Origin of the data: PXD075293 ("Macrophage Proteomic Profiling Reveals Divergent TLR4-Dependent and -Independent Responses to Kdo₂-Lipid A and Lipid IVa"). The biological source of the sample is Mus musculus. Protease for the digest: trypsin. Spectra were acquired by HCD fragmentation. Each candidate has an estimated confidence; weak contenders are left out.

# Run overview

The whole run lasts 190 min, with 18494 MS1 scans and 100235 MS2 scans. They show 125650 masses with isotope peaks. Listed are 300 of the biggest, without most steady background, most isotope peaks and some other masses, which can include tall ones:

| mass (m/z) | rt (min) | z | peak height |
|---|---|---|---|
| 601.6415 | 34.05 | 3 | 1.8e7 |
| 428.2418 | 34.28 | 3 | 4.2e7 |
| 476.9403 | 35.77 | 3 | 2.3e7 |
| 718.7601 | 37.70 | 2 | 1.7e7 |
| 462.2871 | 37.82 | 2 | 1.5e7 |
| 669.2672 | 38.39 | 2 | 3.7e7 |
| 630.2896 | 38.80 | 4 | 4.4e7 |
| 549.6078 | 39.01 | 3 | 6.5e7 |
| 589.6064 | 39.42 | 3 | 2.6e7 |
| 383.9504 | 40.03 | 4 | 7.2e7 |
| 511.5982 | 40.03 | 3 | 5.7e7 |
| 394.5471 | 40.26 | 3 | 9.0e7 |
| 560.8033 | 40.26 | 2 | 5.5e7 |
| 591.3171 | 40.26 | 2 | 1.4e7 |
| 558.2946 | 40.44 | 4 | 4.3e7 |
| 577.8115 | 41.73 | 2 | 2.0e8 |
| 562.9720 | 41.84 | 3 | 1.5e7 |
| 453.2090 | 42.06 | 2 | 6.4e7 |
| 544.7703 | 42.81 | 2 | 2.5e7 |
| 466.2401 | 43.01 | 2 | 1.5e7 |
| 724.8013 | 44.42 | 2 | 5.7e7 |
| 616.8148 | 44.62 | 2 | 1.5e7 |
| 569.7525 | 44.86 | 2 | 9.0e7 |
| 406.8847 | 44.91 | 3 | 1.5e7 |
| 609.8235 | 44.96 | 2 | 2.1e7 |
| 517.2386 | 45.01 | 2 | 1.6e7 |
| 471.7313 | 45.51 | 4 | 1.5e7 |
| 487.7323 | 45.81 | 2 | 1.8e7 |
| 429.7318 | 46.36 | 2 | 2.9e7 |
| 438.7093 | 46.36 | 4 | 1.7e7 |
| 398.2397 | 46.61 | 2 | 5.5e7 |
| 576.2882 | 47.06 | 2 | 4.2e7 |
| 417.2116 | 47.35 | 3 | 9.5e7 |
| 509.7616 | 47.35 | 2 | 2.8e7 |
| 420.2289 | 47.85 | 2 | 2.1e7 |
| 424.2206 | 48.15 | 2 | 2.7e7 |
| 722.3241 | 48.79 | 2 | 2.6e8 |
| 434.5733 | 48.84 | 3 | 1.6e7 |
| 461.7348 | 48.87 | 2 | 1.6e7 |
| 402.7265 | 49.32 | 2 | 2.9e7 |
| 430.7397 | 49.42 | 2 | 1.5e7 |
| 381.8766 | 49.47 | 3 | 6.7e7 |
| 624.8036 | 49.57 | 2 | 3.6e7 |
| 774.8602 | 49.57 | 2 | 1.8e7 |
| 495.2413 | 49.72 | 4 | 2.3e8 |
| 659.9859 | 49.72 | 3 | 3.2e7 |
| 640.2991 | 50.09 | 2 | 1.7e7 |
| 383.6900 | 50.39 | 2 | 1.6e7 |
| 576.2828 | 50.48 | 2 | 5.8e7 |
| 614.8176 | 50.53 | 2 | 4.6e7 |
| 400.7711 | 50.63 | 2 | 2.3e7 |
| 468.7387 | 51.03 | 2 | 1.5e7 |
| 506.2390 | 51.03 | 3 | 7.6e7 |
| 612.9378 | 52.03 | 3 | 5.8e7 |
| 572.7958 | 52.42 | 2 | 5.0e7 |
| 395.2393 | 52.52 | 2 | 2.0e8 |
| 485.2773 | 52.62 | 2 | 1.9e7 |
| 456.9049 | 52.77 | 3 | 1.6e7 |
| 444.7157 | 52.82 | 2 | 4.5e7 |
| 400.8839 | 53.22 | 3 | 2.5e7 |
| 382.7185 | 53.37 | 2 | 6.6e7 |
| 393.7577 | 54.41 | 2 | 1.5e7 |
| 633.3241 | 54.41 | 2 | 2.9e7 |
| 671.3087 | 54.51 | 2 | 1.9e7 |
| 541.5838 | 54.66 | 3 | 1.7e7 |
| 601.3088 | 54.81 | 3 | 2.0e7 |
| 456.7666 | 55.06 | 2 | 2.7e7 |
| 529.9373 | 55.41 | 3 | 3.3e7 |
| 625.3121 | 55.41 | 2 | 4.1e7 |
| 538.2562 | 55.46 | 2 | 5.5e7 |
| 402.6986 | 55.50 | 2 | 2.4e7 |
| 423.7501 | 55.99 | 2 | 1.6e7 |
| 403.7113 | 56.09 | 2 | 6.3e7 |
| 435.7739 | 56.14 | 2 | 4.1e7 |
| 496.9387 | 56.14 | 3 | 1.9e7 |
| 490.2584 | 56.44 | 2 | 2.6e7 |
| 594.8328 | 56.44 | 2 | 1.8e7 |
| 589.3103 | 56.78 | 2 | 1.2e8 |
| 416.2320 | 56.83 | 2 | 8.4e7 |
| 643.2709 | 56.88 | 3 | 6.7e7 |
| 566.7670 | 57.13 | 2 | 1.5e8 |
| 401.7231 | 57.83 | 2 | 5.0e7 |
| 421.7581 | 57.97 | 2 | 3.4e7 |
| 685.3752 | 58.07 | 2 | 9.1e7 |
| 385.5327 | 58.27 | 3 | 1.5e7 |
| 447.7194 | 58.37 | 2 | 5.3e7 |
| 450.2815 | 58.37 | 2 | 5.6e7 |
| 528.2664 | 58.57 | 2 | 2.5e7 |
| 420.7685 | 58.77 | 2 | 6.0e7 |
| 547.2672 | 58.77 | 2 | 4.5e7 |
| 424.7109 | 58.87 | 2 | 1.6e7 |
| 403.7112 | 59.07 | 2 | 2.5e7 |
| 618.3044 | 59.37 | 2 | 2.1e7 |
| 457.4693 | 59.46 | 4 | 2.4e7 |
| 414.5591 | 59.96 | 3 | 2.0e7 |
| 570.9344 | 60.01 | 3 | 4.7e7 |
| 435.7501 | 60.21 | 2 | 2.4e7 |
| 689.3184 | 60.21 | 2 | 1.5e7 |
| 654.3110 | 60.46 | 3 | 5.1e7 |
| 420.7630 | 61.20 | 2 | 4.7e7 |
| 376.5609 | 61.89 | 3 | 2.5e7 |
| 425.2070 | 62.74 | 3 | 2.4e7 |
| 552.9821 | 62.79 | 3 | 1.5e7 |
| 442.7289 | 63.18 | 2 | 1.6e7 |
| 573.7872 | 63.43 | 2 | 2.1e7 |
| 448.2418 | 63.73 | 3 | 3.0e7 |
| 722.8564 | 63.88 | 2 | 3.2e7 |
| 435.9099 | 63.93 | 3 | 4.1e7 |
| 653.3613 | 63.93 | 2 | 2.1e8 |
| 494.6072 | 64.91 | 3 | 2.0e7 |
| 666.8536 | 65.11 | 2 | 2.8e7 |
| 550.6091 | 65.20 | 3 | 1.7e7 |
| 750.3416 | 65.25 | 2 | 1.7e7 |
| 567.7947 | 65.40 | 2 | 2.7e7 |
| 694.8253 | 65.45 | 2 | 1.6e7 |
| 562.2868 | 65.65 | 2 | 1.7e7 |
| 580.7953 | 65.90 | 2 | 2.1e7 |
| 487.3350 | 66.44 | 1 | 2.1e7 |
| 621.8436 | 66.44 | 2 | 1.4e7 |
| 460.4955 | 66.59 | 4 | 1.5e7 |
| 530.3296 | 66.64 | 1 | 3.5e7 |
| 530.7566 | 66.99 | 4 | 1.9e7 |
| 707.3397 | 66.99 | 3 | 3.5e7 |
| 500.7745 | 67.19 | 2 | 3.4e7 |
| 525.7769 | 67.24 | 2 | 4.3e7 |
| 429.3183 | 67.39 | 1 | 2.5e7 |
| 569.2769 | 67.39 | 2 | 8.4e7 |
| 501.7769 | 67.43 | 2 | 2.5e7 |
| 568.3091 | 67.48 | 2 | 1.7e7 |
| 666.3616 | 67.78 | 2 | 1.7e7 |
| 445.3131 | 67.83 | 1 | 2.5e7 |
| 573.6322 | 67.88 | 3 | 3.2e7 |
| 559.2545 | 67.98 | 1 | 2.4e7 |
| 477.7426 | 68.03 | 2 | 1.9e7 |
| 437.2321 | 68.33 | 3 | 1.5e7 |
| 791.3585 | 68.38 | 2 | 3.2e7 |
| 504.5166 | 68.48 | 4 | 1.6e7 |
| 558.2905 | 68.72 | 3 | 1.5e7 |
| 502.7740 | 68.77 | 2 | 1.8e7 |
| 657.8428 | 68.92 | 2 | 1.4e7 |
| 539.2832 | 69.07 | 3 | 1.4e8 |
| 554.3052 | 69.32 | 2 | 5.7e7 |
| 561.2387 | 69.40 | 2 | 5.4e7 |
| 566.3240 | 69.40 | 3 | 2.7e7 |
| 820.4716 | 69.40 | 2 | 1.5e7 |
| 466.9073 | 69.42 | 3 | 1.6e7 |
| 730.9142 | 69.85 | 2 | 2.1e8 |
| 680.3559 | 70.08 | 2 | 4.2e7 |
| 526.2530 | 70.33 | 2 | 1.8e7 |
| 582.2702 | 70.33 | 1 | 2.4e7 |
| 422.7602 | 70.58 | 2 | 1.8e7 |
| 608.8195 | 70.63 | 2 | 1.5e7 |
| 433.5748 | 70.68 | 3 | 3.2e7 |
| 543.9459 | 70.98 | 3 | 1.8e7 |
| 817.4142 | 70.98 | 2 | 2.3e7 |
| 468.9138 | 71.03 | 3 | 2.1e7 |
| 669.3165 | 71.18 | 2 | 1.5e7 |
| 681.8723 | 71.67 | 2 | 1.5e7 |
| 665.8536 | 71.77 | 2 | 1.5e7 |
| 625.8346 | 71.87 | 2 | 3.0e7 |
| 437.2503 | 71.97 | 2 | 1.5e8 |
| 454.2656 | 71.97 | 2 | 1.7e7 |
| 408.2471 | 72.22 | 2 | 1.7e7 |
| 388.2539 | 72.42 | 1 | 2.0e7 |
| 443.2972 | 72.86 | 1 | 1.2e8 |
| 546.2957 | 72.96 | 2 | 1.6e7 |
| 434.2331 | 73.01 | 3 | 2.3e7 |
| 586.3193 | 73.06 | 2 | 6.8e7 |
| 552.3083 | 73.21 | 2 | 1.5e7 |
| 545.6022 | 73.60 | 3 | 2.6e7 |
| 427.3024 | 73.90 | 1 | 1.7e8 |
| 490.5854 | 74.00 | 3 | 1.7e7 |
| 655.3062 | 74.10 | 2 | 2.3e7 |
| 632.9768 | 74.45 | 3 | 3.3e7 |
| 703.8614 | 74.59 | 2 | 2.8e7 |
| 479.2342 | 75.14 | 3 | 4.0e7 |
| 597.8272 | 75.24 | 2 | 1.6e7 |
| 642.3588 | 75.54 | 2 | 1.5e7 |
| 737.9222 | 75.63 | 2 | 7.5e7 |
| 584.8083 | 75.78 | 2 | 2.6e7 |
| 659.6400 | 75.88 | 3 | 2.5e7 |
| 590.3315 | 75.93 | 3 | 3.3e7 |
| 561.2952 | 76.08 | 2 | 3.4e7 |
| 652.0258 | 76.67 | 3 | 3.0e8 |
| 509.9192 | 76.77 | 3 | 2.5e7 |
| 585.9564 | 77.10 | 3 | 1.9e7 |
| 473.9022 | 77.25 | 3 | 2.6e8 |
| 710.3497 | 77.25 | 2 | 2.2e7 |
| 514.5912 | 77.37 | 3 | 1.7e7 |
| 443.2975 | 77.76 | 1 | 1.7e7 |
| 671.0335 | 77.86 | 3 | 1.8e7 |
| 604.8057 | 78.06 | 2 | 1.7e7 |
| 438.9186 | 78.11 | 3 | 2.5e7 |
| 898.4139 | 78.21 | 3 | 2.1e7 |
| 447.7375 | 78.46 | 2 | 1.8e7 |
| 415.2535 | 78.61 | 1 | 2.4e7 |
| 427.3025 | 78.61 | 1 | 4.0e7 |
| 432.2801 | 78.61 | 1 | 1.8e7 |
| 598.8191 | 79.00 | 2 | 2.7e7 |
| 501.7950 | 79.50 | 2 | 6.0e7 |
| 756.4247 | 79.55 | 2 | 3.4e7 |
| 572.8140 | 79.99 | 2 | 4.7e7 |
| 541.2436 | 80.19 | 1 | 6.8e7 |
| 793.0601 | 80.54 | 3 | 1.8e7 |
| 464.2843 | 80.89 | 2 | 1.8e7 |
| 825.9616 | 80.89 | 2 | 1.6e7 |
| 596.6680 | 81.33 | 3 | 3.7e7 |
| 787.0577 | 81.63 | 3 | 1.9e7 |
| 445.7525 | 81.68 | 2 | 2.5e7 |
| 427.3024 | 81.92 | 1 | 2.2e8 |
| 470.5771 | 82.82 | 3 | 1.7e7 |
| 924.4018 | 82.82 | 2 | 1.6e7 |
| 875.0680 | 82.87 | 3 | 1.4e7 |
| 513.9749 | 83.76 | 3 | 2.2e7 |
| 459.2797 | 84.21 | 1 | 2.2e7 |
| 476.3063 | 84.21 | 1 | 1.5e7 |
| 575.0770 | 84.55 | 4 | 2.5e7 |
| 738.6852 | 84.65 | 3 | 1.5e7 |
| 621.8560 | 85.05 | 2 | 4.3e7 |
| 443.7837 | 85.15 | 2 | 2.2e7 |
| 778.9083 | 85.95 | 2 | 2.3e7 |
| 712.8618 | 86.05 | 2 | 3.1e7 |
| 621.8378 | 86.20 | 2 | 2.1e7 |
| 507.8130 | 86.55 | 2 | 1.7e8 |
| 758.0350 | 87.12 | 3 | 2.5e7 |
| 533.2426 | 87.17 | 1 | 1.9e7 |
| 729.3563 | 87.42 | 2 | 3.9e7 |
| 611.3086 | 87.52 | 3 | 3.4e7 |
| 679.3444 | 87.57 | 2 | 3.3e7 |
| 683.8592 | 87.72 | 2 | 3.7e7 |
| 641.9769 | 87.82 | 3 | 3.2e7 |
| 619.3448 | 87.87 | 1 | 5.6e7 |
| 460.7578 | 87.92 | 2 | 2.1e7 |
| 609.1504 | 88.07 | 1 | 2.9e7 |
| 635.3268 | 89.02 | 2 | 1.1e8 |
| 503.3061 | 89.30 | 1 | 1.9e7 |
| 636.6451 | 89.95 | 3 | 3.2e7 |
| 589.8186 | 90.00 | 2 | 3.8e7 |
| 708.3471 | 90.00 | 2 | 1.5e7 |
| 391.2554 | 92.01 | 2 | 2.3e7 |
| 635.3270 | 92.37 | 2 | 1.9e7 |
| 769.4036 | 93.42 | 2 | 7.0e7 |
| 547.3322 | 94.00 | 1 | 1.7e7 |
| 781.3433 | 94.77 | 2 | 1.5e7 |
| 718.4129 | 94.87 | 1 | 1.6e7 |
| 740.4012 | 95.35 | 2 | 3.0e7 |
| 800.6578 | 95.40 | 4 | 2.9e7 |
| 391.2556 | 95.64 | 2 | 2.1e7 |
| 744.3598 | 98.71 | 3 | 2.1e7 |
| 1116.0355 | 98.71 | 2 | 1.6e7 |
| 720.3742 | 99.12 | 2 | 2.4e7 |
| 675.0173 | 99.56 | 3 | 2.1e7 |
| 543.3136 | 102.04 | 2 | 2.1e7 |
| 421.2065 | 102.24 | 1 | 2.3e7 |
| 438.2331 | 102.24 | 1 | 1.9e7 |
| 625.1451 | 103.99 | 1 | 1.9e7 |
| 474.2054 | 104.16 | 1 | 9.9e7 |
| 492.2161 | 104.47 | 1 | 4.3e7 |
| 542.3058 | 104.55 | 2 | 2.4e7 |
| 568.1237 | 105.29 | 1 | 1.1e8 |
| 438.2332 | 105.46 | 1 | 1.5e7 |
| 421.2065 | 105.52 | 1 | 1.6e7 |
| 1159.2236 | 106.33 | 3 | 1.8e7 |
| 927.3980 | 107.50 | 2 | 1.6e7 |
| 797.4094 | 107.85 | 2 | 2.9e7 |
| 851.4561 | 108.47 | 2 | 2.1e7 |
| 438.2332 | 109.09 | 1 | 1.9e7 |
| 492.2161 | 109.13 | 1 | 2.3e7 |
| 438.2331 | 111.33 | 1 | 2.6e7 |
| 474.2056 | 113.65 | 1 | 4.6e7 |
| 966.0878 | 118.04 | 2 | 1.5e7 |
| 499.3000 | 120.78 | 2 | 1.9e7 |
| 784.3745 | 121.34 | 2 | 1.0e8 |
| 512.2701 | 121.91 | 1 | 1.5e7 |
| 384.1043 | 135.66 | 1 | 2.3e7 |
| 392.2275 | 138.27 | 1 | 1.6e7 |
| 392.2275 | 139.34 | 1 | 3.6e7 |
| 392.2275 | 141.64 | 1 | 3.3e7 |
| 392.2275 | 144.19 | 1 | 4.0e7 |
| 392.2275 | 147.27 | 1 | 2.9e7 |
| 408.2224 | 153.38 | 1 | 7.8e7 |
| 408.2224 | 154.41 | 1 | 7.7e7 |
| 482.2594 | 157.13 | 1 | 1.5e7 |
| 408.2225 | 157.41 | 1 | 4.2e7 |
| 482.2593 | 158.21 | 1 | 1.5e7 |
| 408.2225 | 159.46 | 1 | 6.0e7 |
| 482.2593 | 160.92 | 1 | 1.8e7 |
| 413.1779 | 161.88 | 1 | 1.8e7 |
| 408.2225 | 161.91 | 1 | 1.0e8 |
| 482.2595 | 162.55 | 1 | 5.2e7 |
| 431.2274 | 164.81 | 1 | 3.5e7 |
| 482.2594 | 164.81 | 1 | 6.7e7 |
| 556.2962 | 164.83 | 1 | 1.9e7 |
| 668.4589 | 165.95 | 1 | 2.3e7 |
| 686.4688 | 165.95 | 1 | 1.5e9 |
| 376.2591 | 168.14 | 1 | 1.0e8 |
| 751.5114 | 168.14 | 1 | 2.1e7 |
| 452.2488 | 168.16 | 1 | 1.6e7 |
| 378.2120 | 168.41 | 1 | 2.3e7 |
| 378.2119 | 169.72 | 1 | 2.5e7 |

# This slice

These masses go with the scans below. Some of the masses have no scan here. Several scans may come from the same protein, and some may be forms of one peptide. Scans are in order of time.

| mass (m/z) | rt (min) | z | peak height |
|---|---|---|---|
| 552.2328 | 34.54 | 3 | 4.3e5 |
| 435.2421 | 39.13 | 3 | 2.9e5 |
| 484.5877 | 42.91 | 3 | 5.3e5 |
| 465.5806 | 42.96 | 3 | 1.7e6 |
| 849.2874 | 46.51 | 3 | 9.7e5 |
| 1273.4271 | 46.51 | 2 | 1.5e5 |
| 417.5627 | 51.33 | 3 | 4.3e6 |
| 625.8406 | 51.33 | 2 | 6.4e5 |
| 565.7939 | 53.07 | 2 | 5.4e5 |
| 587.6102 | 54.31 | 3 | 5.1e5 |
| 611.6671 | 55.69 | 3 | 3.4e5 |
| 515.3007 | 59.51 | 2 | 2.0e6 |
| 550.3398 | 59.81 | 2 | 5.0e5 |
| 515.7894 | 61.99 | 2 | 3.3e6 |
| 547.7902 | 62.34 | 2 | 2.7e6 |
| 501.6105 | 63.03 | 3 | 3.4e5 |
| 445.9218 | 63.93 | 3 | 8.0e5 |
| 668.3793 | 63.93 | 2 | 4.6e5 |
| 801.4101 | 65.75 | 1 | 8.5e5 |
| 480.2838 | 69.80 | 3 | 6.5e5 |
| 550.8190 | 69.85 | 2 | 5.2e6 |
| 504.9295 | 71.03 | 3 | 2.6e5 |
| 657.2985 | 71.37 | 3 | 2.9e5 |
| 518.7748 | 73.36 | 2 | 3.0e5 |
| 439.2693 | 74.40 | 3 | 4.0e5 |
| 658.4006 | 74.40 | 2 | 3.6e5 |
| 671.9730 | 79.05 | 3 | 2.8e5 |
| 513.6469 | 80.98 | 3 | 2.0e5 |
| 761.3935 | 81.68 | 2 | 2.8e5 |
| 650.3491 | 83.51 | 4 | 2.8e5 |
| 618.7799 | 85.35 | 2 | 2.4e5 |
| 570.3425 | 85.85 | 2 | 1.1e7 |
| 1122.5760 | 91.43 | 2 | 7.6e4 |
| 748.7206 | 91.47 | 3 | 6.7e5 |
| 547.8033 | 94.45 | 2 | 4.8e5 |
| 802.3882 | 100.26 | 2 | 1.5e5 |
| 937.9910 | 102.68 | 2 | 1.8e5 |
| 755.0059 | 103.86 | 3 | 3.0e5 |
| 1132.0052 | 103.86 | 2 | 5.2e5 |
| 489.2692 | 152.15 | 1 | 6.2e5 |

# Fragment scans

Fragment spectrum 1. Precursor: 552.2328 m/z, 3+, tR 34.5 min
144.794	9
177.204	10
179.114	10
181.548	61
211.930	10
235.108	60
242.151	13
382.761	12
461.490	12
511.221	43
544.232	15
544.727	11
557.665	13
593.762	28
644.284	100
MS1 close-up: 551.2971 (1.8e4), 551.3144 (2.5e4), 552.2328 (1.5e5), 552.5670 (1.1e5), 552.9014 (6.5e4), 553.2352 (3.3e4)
Putative IDs: unassigned

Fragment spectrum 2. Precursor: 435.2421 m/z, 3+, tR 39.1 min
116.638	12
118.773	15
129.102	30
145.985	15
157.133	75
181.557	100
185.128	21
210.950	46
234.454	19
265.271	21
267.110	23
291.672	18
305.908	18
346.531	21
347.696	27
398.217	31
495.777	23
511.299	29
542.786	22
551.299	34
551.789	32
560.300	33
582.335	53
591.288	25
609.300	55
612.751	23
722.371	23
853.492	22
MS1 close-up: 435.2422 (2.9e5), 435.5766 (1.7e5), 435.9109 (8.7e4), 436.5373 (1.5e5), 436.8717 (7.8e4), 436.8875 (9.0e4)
Putative IDs:
  ALEHSALAINHK: confident
Peak labels: {"398.217": "y3", "511.299": "y4", "582.335": "y5", "291.672": "y5^2", "853.492": "y8", "495.777": "y9^2", "560.300": "y10^2", "185.128": "b2", "609.300": "b6", "129.102": "y1-18", "551.299": "y10-18^2", "551.789": "y10-17^2", "591.288": "b6-18", "157.133": "a2", "267.110": "int. EH"}

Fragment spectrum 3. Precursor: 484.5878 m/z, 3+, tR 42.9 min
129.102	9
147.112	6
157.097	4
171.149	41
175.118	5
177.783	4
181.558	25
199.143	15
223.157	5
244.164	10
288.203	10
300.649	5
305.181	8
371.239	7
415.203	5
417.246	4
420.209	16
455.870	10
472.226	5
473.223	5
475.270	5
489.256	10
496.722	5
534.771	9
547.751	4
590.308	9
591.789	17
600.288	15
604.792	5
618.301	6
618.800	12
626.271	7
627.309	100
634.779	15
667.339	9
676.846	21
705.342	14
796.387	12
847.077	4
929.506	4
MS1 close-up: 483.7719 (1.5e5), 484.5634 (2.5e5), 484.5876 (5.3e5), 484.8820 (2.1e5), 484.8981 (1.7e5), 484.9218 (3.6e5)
Putative IDs:
  VVANSK[Carbamidomethyl]ESYELR: leaning
Peak labels: {"175.118": "y1", "288.203": "y2", "417.246": "y3", "667.339": "y5", "796.387": "y6", "534.771": "y8^2", "591.789": "y9^2", "627.309": "y10^2", "676.846": "y11^2", "199.143": "b2", "618.301": "y10-18^2", "618.800": "y10-17^2", "171.149": "a2"}

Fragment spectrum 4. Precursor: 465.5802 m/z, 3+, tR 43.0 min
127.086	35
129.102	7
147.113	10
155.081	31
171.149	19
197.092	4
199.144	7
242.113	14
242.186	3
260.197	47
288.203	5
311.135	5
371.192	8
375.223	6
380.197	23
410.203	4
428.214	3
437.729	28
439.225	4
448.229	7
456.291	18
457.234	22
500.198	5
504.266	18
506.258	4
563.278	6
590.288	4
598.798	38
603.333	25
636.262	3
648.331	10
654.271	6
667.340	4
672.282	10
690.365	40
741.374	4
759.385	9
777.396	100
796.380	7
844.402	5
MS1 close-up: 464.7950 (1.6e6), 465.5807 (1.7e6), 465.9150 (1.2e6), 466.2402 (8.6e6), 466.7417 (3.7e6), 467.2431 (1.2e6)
Putative IDs:
  VVANSKESYELR: confident
Peak labels: {"288.203": "y2", "667.340": "y5", "796.380": "y6", "506.258": "y8^2", "563.278": "y9^2", "598.798": "y10^2", "648.331": "y11^2", "199.144": "b2", "590.288": "y10-17^2", "171.149": "a2", "242.186": "a3"}
Further peaks fit a co-eluting peptide: GPSSVEDIK/2 at m/z 466.24, with y1 147.113, b2 155.081, b3 242.113, y2 260.197, y3 375.223, b5 428.214, y4 504.266, y5 603.333, b7 672.282, y6 690.365, y7 777.396

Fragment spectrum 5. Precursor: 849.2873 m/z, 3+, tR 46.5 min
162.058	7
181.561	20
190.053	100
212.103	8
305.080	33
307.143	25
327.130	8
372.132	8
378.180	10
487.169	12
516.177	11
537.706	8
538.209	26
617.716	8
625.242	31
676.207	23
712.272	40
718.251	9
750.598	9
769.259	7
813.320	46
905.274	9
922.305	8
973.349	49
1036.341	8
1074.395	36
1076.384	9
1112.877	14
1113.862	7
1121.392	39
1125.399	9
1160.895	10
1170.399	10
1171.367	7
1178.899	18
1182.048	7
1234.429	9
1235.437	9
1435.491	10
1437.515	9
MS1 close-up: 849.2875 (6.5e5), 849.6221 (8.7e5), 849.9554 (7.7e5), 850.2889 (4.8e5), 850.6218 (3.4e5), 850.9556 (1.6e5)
Putative IDs:
  [Acetyl]-M[Oxidation]DPNC[Carbamidomethyl]SC[Carbamidomethyl]STGGSC[Carbamidomethyl]TC[Carbamidomethyl]TSSC[Carbamidomethyl]AC[Carbamidomethyl]K: confident
Peak labels: {"307.143": "y2", "378.180": "y3", "538.209": "y4", "625.242": "y5", "712.272": "y6", "813.320": "y7", "973.349": "y8", "1074.395": "y9", "537.706": "y9^2", "1234.429": "y10", "617.716": "y10^2", "1435.491": "y13", "718.251": "y13^2", "1121.392": "y20^2", "1178.899": "y21^2", "190.053": "b1", "305.080": "b2", "516.177": "b4", "676.207": "b5", "1112.877": "y20-17^2", "1170.399": "y21-17^2", "162.058": "a1", "212.103": "int. PN", "327.130": "int. DPN", "372.132": "int. PNC[Carbamidomethyl]", "1235.437": "y10 13C"}

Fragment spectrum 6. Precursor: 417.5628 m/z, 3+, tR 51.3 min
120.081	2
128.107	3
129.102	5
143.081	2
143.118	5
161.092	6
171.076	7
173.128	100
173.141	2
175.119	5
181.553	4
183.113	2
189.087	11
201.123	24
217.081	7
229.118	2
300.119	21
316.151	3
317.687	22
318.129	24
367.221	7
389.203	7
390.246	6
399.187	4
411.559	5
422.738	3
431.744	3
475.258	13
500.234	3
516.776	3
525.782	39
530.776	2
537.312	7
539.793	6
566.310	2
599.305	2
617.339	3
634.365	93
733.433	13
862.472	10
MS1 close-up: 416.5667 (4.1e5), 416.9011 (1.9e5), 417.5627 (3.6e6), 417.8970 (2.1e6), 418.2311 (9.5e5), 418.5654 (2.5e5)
Putative IDs:
  TVTSEVPFSKR: confident
Peak labels: {"175.119": "y1", "390.246": "y3", "537.312": "y4", "634.365": "y5", "317.687": "y5^2", "733.433": "y6", "367.221": "y6^2", "862.472": "y7", "431.744": "y7^2", "475.258": "y8^2", "525.782": "y9^2", "201.123": "b2", "389.203": "b4", "617.339": "y5-17", "422.738": "y7-18^2", "516.776": "y9-18^2", "566.310": "y10-18^2", "183.113": "b2-18", "500.234": "b5-18", "599.305": "b6-18", "173.128": "a2", "411.559": "p-18^3", "161.092": "int. TS-28", "171.076": "int. TS-18", "189.087": "int. TS", "217.081": "int. SE", "229.118": "int. EV", "300.119": "int. TSE-18", "316.151": "int. SEV", "318.129": "int. TSE", "120.081": "immonium F"}

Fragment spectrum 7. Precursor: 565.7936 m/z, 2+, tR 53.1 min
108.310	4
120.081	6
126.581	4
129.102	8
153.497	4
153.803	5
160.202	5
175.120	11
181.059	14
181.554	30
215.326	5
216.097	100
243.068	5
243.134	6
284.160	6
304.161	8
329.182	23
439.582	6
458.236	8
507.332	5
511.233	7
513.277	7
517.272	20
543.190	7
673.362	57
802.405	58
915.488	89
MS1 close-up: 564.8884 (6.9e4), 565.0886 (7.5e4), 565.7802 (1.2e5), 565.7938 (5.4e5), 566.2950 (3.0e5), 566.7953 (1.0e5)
Putative IDs:
  SQLEGVNVER: confident
Peak labels: {"175.120": "y1", "304.161": "y2", "517.272": "y4", "673.362": "y6", "802.405": "y7", "915.488": "y8", "216.097": "b2", "329.182": "b3", "513.277": "y9-18^2", "243.134": "int. LE"}

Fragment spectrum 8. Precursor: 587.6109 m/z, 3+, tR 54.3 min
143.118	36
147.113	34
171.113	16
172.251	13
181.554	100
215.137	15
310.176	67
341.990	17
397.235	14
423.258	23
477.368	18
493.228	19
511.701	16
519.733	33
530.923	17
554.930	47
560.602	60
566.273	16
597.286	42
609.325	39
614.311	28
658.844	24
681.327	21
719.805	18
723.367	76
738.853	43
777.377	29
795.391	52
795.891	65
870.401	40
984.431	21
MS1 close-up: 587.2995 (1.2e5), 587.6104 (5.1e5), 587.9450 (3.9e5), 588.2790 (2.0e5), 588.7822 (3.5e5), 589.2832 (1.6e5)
Putative IDs:
  KLEENYNM[Oxidation]NDALYK: confident
Peak labels: {"147.113": "y1", "310.176": "y2", "423.258": "y3", "609.325": "y5", "723.367": "y6", "870.401": "y7", "984.431": "y8", "614.311": "b5", "777.377": "b6", "519.733": "b8^2", "597.286": "b5-17"}

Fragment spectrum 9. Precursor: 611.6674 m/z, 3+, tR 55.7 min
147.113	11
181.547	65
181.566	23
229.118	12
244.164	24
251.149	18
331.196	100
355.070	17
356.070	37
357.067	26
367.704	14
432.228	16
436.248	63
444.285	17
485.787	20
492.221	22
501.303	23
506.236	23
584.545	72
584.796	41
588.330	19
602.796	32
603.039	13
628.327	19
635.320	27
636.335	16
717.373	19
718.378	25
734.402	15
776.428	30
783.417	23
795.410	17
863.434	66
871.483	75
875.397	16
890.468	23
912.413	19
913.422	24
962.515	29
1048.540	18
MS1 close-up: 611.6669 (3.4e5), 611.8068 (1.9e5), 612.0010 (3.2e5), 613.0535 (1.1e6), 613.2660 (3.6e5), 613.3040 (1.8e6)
Putative IDs:
  HLQAQGVEVPSKDSLPK: confident
Peak labels: {"147.113": "y1", "244.164": "y2", "444.285": "y4", "871.483": "y8", "436.248": "y8^2", "485.787": "y9^2", "251.149": "b2", "635.320": "b6", "734.402": "b7", "367.704": "b7^2", "863.434": "b8", "432.228": "b8^2", "962.515": "b9", "795.410": "b15^2", "783.417": "y15-17^2", "717.373": "b7-17", "628.327": "int. PSKDSL"}

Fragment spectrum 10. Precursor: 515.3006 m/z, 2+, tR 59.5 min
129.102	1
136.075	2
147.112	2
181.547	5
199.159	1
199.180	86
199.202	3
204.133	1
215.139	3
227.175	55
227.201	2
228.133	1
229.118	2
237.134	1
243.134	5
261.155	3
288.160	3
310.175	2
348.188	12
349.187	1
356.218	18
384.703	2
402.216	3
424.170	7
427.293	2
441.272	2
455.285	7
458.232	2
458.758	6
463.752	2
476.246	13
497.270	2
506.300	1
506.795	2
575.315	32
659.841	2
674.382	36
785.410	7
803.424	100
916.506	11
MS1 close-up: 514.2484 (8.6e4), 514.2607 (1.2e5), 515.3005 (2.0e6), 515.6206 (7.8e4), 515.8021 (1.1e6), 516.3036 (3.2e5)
Putative IDs:
  LLEVVQSGGK: confident
Peak labels: {"147.112": "y1", "204.133": "y2", "261.155": "y3", "348.188": "y4", "476.246": "y5", "575.315": "y6", "288.160": "y6^2", "674.382": "y7", "803.424": "y8", "402.216": "y8^2", "916.506": "y9", "458.758": "y9^2", "227.175": "b2", "356.218": "b3", "455.285": "b4", "129.102": "y1-18", "458.232": "y5-18", "785.410": "y8-18", "199.180": "a2", "427.293": "a4", "215.139": "int. LE-28", "228.133": "int. VQ", "229.118": "int. EV", "243.134": "int. LE", "441.272": "int. LEVV"}

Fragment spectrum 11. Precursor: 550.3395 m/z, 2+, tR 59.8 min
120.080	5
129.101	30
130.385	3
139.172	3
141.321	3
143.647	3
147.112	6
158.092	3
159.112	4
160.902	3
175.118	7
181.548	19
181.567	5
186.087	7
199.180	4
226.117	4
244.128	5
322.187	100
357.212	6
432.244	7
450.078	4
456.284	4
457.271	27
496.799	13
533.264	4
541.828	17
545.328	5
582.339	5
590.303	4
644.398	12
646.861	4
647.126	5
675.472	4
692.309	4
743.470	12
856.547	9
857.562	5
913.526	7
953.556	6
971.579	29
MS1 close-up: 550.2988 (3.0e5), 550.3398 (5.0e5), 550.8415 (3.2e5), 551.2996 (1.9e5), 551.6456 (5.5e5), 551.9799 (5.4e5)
Putative IDs:
  KDIVVLGVEK: confident
Peak labels: {"147.112": "y1", "432.244": "y4", "545.328": "y5", "644.398": "y6", "743.470": "y7", "856.547": "y8", "971.579": "y9", "244.128": "b2", "357.212": "b3", "456.284": "b4", "953.556": "b9", "129.101": "y1-18", "226.117": "b2-18", "541.828": "p-17^2"}

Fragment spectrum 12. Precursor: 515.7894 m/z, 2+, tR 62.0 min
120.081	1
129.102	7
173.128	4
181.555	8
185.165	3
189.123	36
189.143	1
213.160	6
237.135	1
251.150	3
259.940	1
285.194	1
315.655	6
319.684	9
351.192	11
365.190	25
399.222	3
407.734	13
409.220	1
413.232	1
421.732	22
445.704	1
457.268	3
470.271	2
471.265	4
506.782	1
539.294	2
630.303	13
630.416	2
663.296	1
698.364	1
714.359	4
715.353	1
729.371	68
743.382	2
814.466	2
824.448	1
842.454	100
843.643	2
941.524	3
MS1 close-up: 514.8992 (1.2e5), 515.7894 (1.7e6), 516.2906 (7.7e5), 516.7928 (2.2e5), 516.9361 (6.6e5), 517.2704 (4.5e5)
Putative IDs:
  KGVGGAC[Carbamidomethyl]VLVA: confident
Peak labels: {"189.123": "y2", "285.194": "b3", "470.271": "b6", "630.303": "b7", "315.655": "b7^2", "729.371": "b8", "365.190": "b8^2", "842.454": "b9", "421.732": "b9^2", "941.524": "b10", "471.265": "b10^2", "824.448": "b9-18", "814.466": "a9", "506.782": "p-18^2", "185.165": "int. VL-28", "213.160": "int. VL"}

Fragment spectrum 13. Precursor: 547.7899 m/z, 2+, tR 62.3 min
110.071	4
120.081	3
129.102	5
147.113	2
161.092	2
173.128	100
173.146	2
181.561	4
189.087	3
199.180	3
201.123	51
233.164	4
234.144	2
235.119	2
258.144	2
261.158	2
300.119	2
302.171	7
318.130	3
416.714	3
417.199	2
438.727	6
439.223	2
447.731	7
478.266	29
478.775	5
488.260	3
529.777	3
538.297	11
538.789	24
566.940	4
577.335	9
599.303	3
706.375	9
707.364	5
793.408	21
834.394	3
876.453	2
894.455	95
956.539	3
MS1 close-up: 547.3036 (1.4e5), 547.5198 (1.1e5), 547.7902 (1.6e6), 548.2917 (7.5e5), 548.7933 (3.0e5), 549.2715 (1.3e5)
Relative to scan 6, this peptide measures about 156.10 Da lighter. Shared peaks include scan 6's b2. Shifted by that mass, divided by the ion's charge: that scan's y3 to 234.144 (y2 here), y5 to 478.266 (y4 here), y6 to 577.335 (y5 here), y7 to 706.375 (y6 here), y9^2 to 447.731 (y8^2 here).
Putative IDs:
  TVTSEVPFSK: confident
Peak labels: {"147.113": "y1", "234.144": "y2", "478.266": "y4", "577.335": "y5", "706.375": "y6", "793.408": "y7", "894.455": "y8", "447.731": "y8^2", "201.123": "b2", "302.171": "b3", "129.102": "y1-18", "876.453": "y8-18", "438.727": "y8-18^2", "439.223": "y8-17^2", "488.260": "y9-18^2", "599.303": "b6-18", "173.128": "a2", "538.789": "p-18^2", "161.092": "int. TS-28", "189.087": "int. TS", "300.119": "int. TSE-18", "318.130": "int. TSE", "417.199": "int. VTSE", "120.081": "immonium F"}

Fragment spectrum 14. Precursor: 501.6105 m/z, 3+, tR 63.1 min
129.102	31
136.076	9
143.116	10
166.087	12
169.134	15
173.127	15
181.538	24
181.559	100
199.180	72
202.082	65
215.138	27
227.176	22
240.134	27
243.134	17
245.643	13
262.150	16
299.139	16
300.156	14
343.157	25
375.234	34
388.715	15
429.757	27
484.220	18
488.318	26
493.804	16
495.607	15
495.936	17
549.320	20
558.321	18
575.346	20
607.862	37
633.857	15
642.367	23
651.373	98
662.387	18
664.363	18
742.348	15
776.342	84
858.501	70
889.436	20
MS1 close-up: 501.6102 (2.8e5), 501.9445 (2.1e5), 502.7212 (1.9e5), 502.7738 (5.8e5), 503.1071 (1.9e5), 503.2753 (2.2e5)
Putative IDs:
  SNSVEKPVSSLLSR: confident
Peak labels: {"262.150": "y2", "375.234": "y3", "488.318": "y4", "575.346": "y5", "662.387": "y6", "858.501": "y8", "429.757": "y8^2", "493.804": "y9^2", "558.321": "y10^2", "607.862": "y11^2", "651.373": "y12^2", "202.082": "b2", "549.320": "y10-18^2", "642.367": "y12-18^2", "495.607": "p-18^3", "495.936": "p-17^3", "199.180": "int. LL-28", "227.176": "int. LL"}

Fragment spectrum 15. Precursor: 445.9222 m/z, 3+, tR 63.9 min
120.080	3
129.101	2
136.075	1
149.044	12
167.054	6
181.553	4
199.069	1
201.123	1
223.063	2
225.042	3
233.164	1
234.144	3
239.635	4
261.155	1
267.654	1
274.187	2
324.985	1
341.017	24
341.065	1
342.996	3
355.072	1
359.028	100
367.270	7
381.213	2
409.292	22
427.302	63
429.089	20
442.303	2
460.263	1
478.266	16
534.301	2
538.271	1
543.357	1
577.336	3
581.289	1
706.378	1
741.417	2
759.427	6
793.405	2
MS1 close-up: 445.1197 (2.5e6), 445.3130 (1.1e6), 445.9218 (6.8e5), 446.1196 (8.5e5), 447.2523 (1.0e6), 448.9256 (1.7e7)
Relative to scan 13, the neutral mass is about 241.18 Da heavier. Shared peaks include scan 13's y2, y4, y5, y6 and y7. Shifted by that mass: that scan's b2 to 442.303 (b4 here), b3 to 543.357 (b5 here).
Putative IDs:
  KITVTSEVPFSK: fairly confident
Peak labels: {"234.144": "y2", "381.213": "y3", "478.266": "y4", "239.635": "y4^2", "577.336": "y5", "706.378": "y6", "793.405": "y7", "442.303": "b4", "543.357": "b5", "759.427": "b7", "129.101": "y1-18", "460.263": "y4-18", "741.417": "b7-18", "120.080": "immonium F"}

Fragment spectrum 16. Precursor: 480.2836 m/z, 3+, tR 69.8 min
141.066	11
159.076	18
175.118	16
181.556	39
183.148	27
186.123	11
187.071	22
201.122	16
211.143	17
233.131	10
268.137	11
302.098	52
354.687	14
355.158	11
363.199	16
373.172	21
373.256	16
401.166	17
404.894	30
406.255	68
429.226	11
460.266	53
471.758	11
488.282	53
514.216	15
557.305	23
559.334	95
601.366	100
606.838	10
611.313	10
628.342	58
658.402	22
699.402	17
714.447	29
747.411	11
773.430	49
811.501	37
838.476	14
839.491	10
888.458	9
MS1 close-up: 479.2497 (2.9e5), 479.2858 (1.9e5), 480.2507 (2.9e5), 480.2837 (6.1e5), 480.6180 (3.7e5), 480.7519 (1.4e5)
Putative IDs:
  NK[Carbamidomethyl]TGVAPIIDVVR: tentative
  [Carbamidomethyl]-NKTGVAPIIDVVR: doubtful
Localization is not certain.
Peak labels, taking the likeliest candidate: {"175.118": "y1", "373.256": "y3", "488.282": "y4", "601.366": "y5", "714.447": "y6", "811.501": "y7", "406.255": "y7^2", "557.305": "b5", "628.342": "b6", "363.199": "b7^2", "838.476": "b8", "611.313": "b6-17", "354.687": "b7-17^2", "141.066": "int. TG-18", "159.076": "int. TG", "183.148": "int. PI-28", "211.143": "int. PI"}

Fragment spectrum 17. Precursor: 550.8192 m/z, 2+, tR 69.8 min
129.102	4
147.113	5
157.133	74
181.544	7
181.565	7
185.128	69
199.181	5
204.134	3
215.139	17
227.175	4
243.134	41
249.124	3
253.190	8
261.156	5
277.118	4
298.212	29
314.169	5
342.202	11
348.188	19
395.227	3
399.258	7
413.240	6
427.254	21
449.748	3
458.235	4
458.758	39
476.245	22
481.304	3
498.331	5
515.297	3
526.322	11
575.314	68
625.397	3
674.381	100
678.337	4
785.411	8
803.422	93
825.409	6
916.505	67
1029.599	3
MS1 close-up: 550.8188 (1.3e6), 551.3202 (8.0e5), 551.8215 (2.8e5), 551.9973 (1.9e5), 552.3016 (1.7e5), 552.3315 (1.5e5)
Compared with scan 10, this peptide measures about 71.04 Da heavier. Shared peaks include that scan's y3, y4, y5, y6, y7, y8, y9 and y9^2. Shifted by that mass: that scan's b2 to 298.212 (b3 here), b3 to 427.254 (b4 here), b4 to 526.322 (b5 here).
Putative IDs:
  ALLEVVQSGGK: confident
Peak labels: {"147.113": "y1", "204.134": "y2", "261.156": "y3", "348.188": "y4", "476.245": "y5", "575.314": "y6", "674.381": "y7", "803.422": "y8", "916.505": "y9", "458.758": "y9^2", "1029.599": "y10", "515.297": "y10^2", "185.128": "b2", "298.212": "b3", "427.254": "b4", "526.322": "b5", "625.397": "b6", "129.102": "y1-18", "458.235": "y5-18", "785.411": "y8-18", "449.748": "y9-18^2", "157.133": "a2", "399.258": "a4", "498.331": "a5", "199.181": "int. LL-28", "215.139": "int. LE-28", "227.175": "int. LL", "243.134": "int. LE", "342.202": "int. LEV"}

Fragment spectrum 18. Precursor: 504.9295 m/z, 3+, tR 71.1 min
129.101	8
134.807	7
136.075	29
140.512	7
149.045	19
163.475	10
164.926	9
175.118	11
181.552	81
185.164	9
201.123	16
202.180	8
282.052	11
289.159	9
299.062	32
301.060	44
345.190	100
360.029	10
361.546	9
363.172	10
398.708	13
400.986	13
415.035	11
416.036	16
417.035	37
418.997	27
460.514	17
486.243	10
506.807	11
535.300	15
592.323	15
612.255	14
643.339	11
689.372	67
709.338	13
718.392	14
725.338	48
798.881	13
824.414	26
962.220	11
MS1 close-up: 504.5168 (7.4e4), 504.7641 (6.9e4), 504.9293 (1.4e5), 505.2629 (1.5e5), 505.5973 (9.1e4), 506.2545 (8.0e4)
Putative IDs:
  C[Carbamidomethyl]SAHGVLVPGGFGVR: fairly confident
Peak labels: {"175.118": "y1", "535.300": "y5", "592.323": "y6", "689.372": "y7", "345.190": "y7^2", "612.255": "b6", "725.338": "b7", "363.172": "b7^2", "824.414": "b8"}

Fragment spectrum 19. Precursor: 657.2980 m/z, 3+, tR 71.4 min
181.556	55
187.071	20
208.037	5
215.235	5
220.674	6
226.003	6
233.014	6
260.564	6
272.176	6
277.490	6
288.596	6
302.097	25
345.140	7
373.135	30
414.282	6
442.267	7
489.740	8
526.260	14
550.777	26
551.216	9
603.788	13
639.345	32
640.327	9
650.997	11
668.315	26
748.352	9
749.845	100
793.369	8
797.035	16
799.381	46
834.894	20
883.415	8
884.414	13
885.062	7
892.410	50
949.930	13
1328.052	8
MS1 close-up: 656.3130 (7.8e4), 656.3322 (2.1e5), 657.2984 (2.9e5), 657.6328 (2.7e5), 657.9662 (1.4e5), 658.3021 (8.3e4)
Putative IDs:
  ADDAVYELDGKELC[Carbamidomethyl]SER: confident
Peak labels: {"551.216": "y4", "489.740": "y8^2", "603.788": "y10^2", "668.315": "y11^2", "749.845": "y12^2", "799.381": "y13^2", "834.894": "y14^2", "892.410": "y15^2", "949.930": "y16^2", "187.071": "b2", "302.097": "b3", "373.135": "b4", "883.415": "y15-18^2", "345.140": "a4"}

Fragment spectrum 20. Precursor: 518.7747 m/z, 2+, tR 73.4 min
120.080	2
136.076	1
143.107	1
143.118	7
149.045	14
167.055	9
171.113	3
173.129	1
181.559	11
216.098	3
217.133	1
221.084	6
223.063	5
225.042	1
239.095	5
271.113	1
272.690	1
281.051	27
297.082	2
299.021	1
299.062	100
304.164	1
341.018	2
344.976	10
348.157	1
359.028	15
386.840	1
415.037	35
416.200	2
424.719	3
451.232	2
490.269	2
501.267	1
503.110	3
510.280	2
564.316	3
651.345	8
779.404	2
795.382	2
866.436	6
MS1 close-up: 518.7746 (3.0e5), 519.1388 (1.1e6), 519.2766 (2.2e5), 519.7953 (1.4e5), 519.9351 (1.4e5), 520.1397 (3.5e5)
Putative IDs:
  GLSQSLFER: fairly confident
Peak labels: {"304.164": "y2", "451.232": "y3", "564.316": "y4", "651.345": "y5", "779.404": "y6", "866.436": "y7", "490.269": "y8^2", "171.113": "b2", "424.719": "y7-18^2", "143.118": "a2", "120.080": "immonium F"}

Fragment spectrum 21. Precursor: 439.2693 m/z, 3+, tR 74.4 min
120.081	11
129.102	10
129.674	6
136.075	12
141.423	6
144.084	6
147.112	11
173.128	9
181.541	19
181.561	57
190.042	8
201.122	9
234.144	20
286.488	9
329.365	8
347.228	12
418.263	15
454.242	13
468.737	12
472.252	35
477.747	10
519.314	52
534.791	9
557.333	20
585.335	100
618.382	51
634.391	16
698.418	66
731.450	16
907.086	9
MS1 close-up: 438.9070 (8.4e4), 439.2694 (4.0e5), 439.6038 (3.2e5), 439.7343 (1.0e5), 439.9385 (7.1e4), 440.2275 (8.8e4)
Putative IDs:
  RVESLLVTAISK: confident
Peak labels: {"147.112": "y1", "234.144": "y2", "347.228": "y3", "418.263": "y4", "519.314": "y5", "618.382": "y6", "472.252": "b4", "585.335": "b5", "698.418": "b6", "129.102": "y1-18", "201.122": "y4-17^2", "120.081": "b2-17^2", "454.242": "b4-18"}

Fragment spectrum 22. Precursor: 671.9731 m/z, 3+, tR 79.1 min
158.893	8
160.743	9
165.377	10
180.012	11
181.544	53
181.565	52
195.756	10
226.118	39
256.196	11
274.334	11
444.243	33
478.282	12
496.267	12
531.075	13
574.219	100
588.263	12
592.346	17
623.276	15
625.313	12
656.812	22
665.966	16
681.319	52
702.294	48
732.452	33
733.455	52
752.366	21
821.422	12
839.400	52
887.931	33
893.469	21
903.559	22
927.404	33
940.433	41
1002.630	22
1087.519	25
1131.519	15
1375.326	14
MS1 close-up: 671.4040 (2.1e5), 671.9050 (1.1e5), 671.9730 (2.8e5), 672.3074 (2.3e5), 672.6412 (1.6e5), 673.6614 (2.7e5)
Putative IDs:
  DKDDDLPQFTSAGESFNK: fairly confident
Peak labels: {"681.319": "y6", "752.366": "y7", "839.400": "y8", "940.433": "y9", "1087.519": "y10", "656.812": "y12^2", "702.294": "b6", "927.404": "b8", "588.263": "b10^2", "226.118": "b2-18", "623.276": "b11-17^2", "665.966": "p-18^3"}

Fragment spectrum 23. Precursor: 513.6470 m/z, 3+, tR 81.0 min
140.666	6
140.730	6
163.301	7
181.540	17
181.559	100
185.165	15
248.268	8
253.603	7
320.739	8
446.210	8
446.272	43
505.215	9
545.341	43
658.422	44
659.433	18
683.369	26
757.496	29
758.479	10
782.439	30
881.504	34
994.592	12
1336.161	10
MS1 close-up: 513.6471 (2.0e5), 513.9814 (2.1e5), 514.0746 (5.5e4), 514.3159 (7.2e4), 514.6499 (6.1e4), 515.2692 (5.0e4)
Putative IDs:
  KPTLNEVVIVSAIR: fairly confident
Peak labels: {"446.272": "y4", "545.341": "y5", "658.422": "y6", "757.496": "y7", "683.369": "b6", "782.439": "b7", "881.504": "b8", "994.592": "b9"}

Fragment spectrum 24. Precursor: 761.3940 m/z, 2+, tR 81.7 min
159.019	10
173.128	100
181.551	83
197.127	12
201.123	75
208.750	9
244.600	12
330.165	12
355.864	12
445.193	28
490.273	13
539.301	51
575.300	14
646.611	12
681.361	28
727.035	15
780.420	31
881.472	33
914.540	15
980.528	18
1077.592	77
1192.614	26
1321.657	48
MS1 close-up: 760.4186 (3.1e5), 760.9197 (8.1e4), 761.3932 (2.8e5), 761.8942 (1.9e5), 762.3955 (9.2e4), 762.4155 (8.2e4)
Putative IDs:
  TVEDPVTVEYITR: confident
Peak labels: {"681.361": "y5", "780.420": "y6", "881.472": "y7", "980.528": "y8", "1077.592": "y9", "539.301": "y9^2", "1192.614": "y10", "1321.657": "y11", "201.123": "b2", "330.165": "b3", "445.193": "b4", "173.128": "a2", "197.127": "int. PV"}

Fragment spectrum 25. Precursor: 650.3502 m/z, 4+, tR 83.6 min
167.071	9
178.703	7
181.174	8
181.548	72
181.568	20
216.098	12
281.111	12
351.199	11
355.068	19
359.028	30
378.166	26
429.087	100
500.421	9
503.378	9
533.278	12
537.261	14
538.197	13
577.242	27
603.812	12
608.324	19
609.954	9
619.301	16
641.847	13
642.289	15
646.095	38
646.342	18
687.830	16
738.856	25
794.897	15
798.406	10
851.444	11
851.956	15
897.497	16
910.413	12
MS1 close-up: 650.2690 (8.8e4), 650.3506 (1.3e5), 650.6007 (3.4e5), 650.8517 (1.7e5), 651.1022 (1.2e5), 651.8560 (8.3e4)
Putative IDs:
  GLQKEEIVLLTHGDSVDKVADGFK: fairly confident
Peak labels: {"351.199": "y3", "537.261": "y5", "533.278": "y10^2", "619.301": "y12^2", "687.830": "y13^2", "794.897": "y15^2", "851.444": "y16^2", "897.497": "b8"}

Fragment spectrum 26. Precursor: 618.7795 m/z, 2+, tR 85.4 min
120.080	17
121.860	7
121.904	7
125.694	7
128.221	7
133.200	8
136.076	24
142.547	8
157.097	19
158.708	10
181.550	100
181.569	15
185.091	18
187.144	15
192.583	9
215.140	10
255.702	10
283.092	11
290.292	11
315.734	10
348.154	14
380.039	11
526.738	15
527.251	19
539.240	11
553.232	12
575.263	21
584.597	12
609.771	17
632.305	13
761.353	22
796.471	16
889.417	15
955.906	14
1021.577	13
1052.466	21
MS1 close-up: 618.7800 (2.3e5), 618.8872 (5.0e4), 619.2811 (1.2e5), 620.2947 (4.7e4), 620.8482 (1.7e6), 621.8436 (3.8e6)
Putative IDs:
  SPYQEFTDHL: confident
Peak labels: {"632.305": "y5", "761.353": "y6", "889.417": "y7", "1052.466": "y8", "526.738": "y8^2", "575.263": "y9^2", "185.091": "b2", "348.154": "b3", "553.232": "b9^2", "157.097": "a2", "609.771": "p-18^2", "120.080": "immonium F", "136.076": "immonium Y"}

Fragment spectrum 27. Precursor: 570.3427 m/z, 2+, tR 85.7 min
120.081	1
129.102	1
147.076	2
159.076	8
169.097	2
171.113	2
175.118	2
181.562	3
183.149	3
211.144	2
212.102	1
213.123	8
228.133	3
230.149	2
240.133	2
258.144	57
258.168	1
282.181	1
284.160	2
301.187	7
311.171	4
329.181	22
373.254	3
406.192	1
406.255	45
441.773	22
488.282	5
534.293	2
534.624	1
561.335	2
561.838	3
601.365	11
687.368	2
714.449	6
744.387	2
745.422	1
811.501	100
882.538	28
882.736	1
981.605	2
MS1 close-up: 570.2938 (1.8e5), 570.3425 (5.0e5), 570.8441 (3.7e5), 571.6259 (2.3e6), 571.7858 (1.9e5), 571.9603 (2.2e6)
Putative IDs:
  TGVAPIIDVVR: confident
Peak labels: {"175.118": "y1", "373.254": "y3", "488.282": "y4", "601.365": "y5", "301.187": "y5^2", "714.449": "y6", "811.501": "y7", "406.255": "y7^2", "882.538": "y8", "441.773": "y8^2", "981.605": "y9", "159.076": "b2", "258.144": "b3", "329.181": "b4", "240.133": "b3-18", "311.171": "b4-18", "230.149": "a3", "561.335": "p-18^2", "169.097": "int. AP", "171.113": "int. VA", "183.149": "int. PI-28", "211.144": "int. PI", "228.133": "int. GVA", "282.181": "int. API", "561.838": "p-18^2 13C"}

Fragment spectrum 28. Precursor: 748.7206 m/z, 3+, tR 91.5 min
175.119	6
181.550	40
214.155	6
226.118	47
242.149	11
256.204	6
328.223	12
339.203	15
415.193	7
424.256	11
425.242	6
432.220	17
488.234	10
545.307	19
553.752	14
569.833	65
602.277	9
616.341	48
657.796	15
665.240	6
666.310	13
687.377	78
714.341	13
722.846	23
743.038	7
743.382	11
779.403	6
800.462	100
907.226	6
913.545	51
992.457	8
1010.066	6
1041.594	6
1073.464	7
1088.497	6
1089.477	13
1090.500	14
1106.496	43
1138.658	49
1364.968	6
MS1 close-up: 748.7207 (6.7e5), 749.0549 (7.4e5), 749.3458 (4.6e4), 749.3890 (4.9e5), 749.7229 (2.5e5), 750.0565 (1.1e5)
Putative IDs:
  QLTVQM[Oxidation]M[Oxidation]QNPQILAALQER: confident
Peak labels: {"175.119": "y1", "432.220": "y3", "545.307": "y4", "616.341": "y5", "687.377": "y6", "800.462": "y7", "913.545": "y8", "1041.594": "y9", "1138.658": "y10", "569.833": "y10^2", "242.149": "b2", "992.457": "b8", "1106.496": "b9", "415.193": "y3-17", "424.256": "b4-18", "425.242": "b4-17", "1088.497": "b9-18", "1089.477": "b9-17", "214.155": "a2", "743.038": "p-17^3", "226.118": "int. PQ", "339.203": "int. PQI"}

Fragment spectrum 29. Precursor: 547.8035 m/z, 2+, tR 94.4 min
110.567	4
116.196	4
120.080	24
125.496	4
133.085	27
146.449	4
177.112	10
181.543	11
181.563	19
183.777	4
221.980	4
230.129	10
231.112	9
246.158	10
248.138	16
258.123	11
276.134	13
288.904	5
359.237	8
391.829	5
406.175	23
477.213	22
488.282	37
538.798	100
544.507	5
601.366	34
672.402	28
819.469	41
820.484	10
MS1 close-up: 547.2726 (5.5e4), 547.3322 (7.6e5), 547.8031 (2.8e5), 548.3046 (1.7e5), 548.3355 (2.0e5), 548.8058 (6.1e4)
Putative IDs:
  QFFAIEIAR: confident
Peak labels: {"246.158": "y2", "359.237": "y3", "488.282": "y4", "601.366": "y5", "672.402": "y6", "819.469": "y7", "276.134": "b2", "258.123": "b2-18", "406.175": "b3-17", "477.213": "b4-17", "248.138": "a2", "538.798": "p-18^2", "120.080": "immonium F"}

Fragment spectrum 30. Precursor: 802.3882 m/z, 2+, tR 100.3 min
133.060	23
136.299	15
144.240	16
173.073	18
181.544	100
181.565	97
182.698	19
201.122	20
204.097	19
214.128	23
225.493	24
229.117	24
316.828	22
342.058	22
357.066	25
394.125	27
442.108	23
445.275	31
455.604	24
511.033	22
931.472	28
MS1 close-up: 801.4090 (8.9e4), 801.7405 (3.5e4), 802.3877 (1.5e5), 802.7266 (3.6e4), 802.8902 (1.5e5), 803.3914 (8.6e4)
Putative IDs:
  LDTDDLDEIEKIAN: fairly confident
Peak labels: {"133.060": "y1", "204.097": "y2", "445.275": "y4", "931.472": "y8", "229.117": "b2", "201.122": "a2"}

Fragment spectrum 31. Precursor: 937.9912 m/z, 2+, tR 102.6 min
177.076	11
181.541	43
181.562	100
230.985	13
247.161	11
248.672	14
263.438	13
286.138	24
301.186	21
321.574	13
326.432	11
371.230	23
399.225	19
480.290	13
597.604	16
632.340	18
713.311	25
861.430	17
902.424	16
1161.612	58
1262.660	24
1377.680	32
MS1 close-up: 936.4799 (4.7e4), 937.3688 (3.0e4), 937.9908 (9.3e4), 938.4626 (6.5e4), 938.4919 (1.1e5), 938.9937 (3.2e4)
Putative IDs:
  LDGLVDTPTGYIESLPK[Carbamidomethyl]: doubtful
  LDGLVDTPTGYIE[Carbamidomethyl]SLPK: doubtful
Localization is not certain.
Peak labels, taking the likeliest candidate: {"301.186": "y2", "1161.612": "y10", "1262.660": "y11", "1377.680": "y12", "286.138": "b3", "399.225": "b4", "371.230": "a4"}

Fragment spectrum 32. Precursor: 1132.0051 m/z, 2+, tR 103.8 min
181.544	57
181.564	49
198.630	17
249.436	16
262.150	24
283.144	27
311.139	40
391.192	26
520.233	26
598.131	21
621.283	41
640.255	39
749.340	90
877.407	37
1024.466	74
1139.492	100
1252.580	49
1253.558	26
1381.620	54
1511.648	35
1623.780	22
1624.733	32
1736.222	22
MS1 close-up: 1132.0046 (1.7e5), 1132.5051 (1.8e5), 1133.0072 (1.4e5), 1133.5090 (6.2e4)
Putative IDs:
  FYEAELEELDFQGATEESR: confident
Peak labels: {"262.150": "y2", "391.192": "y3", "520.233": "y4", "621.283": "y5", "749.340": "y7", "877.407": "y8", "1024.466": "y9", "1139.492": "y10", "1252.580": "y11", "1381.620": "y12", "311.139": "b2", "640.255": "b5", "1624.733": "b14-18", "283.144": "a2"}

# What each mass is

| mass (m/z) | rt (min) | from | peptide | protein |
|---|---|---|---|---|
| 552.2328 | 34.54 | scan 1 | not assigned | - |
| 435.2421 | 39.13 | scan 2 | ALEHSALAINHK | Ctps1 (or a close relative) |
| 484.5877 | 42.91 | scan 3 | VVANSK[Carbamidomethyl]ESYELR (uncertain) | Rpl22, if the peptide is right |
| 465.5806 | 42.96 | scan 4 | VVANSKESYELR | Rpl22 |
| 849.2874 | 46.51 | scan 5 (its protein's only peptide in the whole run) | [Acetyl]-M[Oxidation]DPNC[Carbamidomethyl]SC[Carbamidomethyl]STGGSC[Carbamidomethyl]TC[Carbamidomethyl]TSSC[Carbamidomethyl]AC[Carbamidomethyl]K | Mt1 (rests on one peptide) |
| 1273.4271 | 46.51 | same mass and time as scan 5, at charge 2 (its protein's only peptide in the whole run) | [Acetyl]-M[Oxidation]DPNC[Carbamidomethyl]SC[Carbamidomethyl]STGGSC[Carbamidomethyl]TC[Carbamidomethyl]TSSC[Carbamidomethyl]AC[Carbamidomethyl]K | Mt1 (rests on one peptide) |
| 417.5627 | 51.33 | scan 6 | TVTSEVPFSKR | Rpl22 |
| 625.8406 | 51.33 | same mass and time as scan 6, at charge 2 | TVTSEVPFSKR | Rpl22 |
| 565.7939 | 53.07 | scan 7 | SQLEGVNVER | Vps35 |
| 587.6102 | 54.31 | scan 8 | KLEENYNM[Oxidation]NDALYK | Serpinb6 |
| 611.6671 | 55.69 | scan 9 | HLQAQGVEVPSKDSLPK | Eif5b |
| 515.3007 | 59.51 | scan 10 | LLEVVQSGGK | Psma7 (or a close relative) |
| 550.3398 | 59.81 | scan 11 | KDIVVLGVEK | Psma7 |
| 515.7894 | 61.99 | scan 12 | KGVGGAC[Carbamidomethyl]VLVA | Rpl27a |
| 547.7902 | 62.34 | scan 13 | TVTSEVPFSK | Rpl22 |
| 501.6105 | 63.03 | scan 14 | SNSVEKPVSSLLSR | Evl |
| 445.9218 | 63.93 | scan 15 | KITVTSEVPFSK | Rpl22 |
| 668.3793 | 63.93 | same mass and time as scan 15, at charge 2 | KITVTSEVPFSK | Rpl22 |
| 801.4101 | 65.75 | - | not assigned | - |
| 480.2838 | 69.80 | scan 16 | NK[Carbamidomethyl]TGVAPIIDVVR (only a guess) | Rpl27a, if the peptide is right |
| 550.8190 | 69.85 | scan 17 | ALLEVVQSGGK | Psma7 (or a close relative) |
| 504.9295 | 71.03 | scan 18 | C[Carbamidomethyl]SAHGVLVPGGFGVR | Ctps1 |
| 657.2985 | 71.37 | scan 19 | ADDAVYELDGKELC[Carbamidomethyl]SER | Srsf5 |
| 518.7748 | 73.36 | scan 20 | GLSQSLFER | Upf1 |
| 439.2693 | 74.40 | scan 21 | RVESLLVTAISK | Dhx15 |
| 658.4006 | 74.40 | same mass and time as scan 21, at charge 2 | RVESLLVTAISK | Dhx15 |
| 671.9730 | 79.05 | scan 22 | DKDDDLPQFTSAGESFNK | Lap3 |
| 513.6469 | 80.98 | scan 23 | KPTLNEVVIVSAIR | Acat1 |
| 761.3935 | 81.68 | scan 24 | TVEDPVTVEYITR | Psma7 (or a close relative) |
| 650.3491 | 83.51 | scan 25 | GLQKEEIVLLTHGDSVDKVADGFK | Gmps |
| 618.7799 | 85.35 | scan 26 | SPYQEFTDHL | Rps2 |
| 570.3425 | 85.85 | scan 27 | TGVAPIIDVVR | Rpl27a |
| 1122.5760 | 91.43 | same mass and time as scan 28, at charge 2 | QLTVQM[Oxidation]M[Oxidation]QNPQILAALQER | Nap1l1 |
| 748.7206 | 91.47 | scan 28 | QLTVQM[Oxidation]M[Oxidation]QNPQILAALQER | Nap1l1 |
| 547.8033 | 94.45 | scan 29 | QFFAIEIAR | Pbdc1 |
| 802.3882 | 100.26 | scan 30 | LDTDDLDEIEKIAN | Ddx19a |
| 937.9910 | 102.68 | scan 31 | LDGLVDTPTGYIESLPK[Carbamidomethyl] (only a guess) | Nap1l1, if the peptide is right |
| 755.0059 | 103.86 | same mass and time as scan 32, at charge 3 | FYEAELEELDFQGATEESR | Serpinb6 |
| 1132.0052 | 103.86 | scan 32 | FYEAELEELDFQGATEESR | Serpinb6 |
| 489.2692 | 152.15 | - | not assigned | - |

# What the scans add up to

- Scans 2 and 18: 2 peptides of CTP synthase 1 (Ctps1, P70698). These scans cover residues 320-331 and 362-376 of its 591 residues. 1 of the peptides could also come from a close relative.
- Scans 4, 6, 13 and 15: 4 peptides of Large ribosomal subunit protein eL22 (Rpl22, P67984). These scans cover residues 69-81 and 102-113 of its 128 residues. Scan 3 may belong here too.
- Scans 8 and 32: 2 peptides of Serpin B6 (Serpinb6, Q60854). These scans cover residues 115-133 and 277-290 of its 378 residues.
- Scans 10, 11, 17 and 24: 4 peptides of Proteasome subunit alpha type-7 (Psma7, Q9Z2U0). These scans cover residues 38-47, 97-109 and 194-204 of its 248 residues. 3 of the peptides could also come from a close relative.
- Scans 12 and 27: 2 peptides of Large ribosomal subunit protein uL15 (Rpl27a, P14115). These scans cover residues 95-105 and 138-148 of its 148 residues. Scan 16 may belong here too.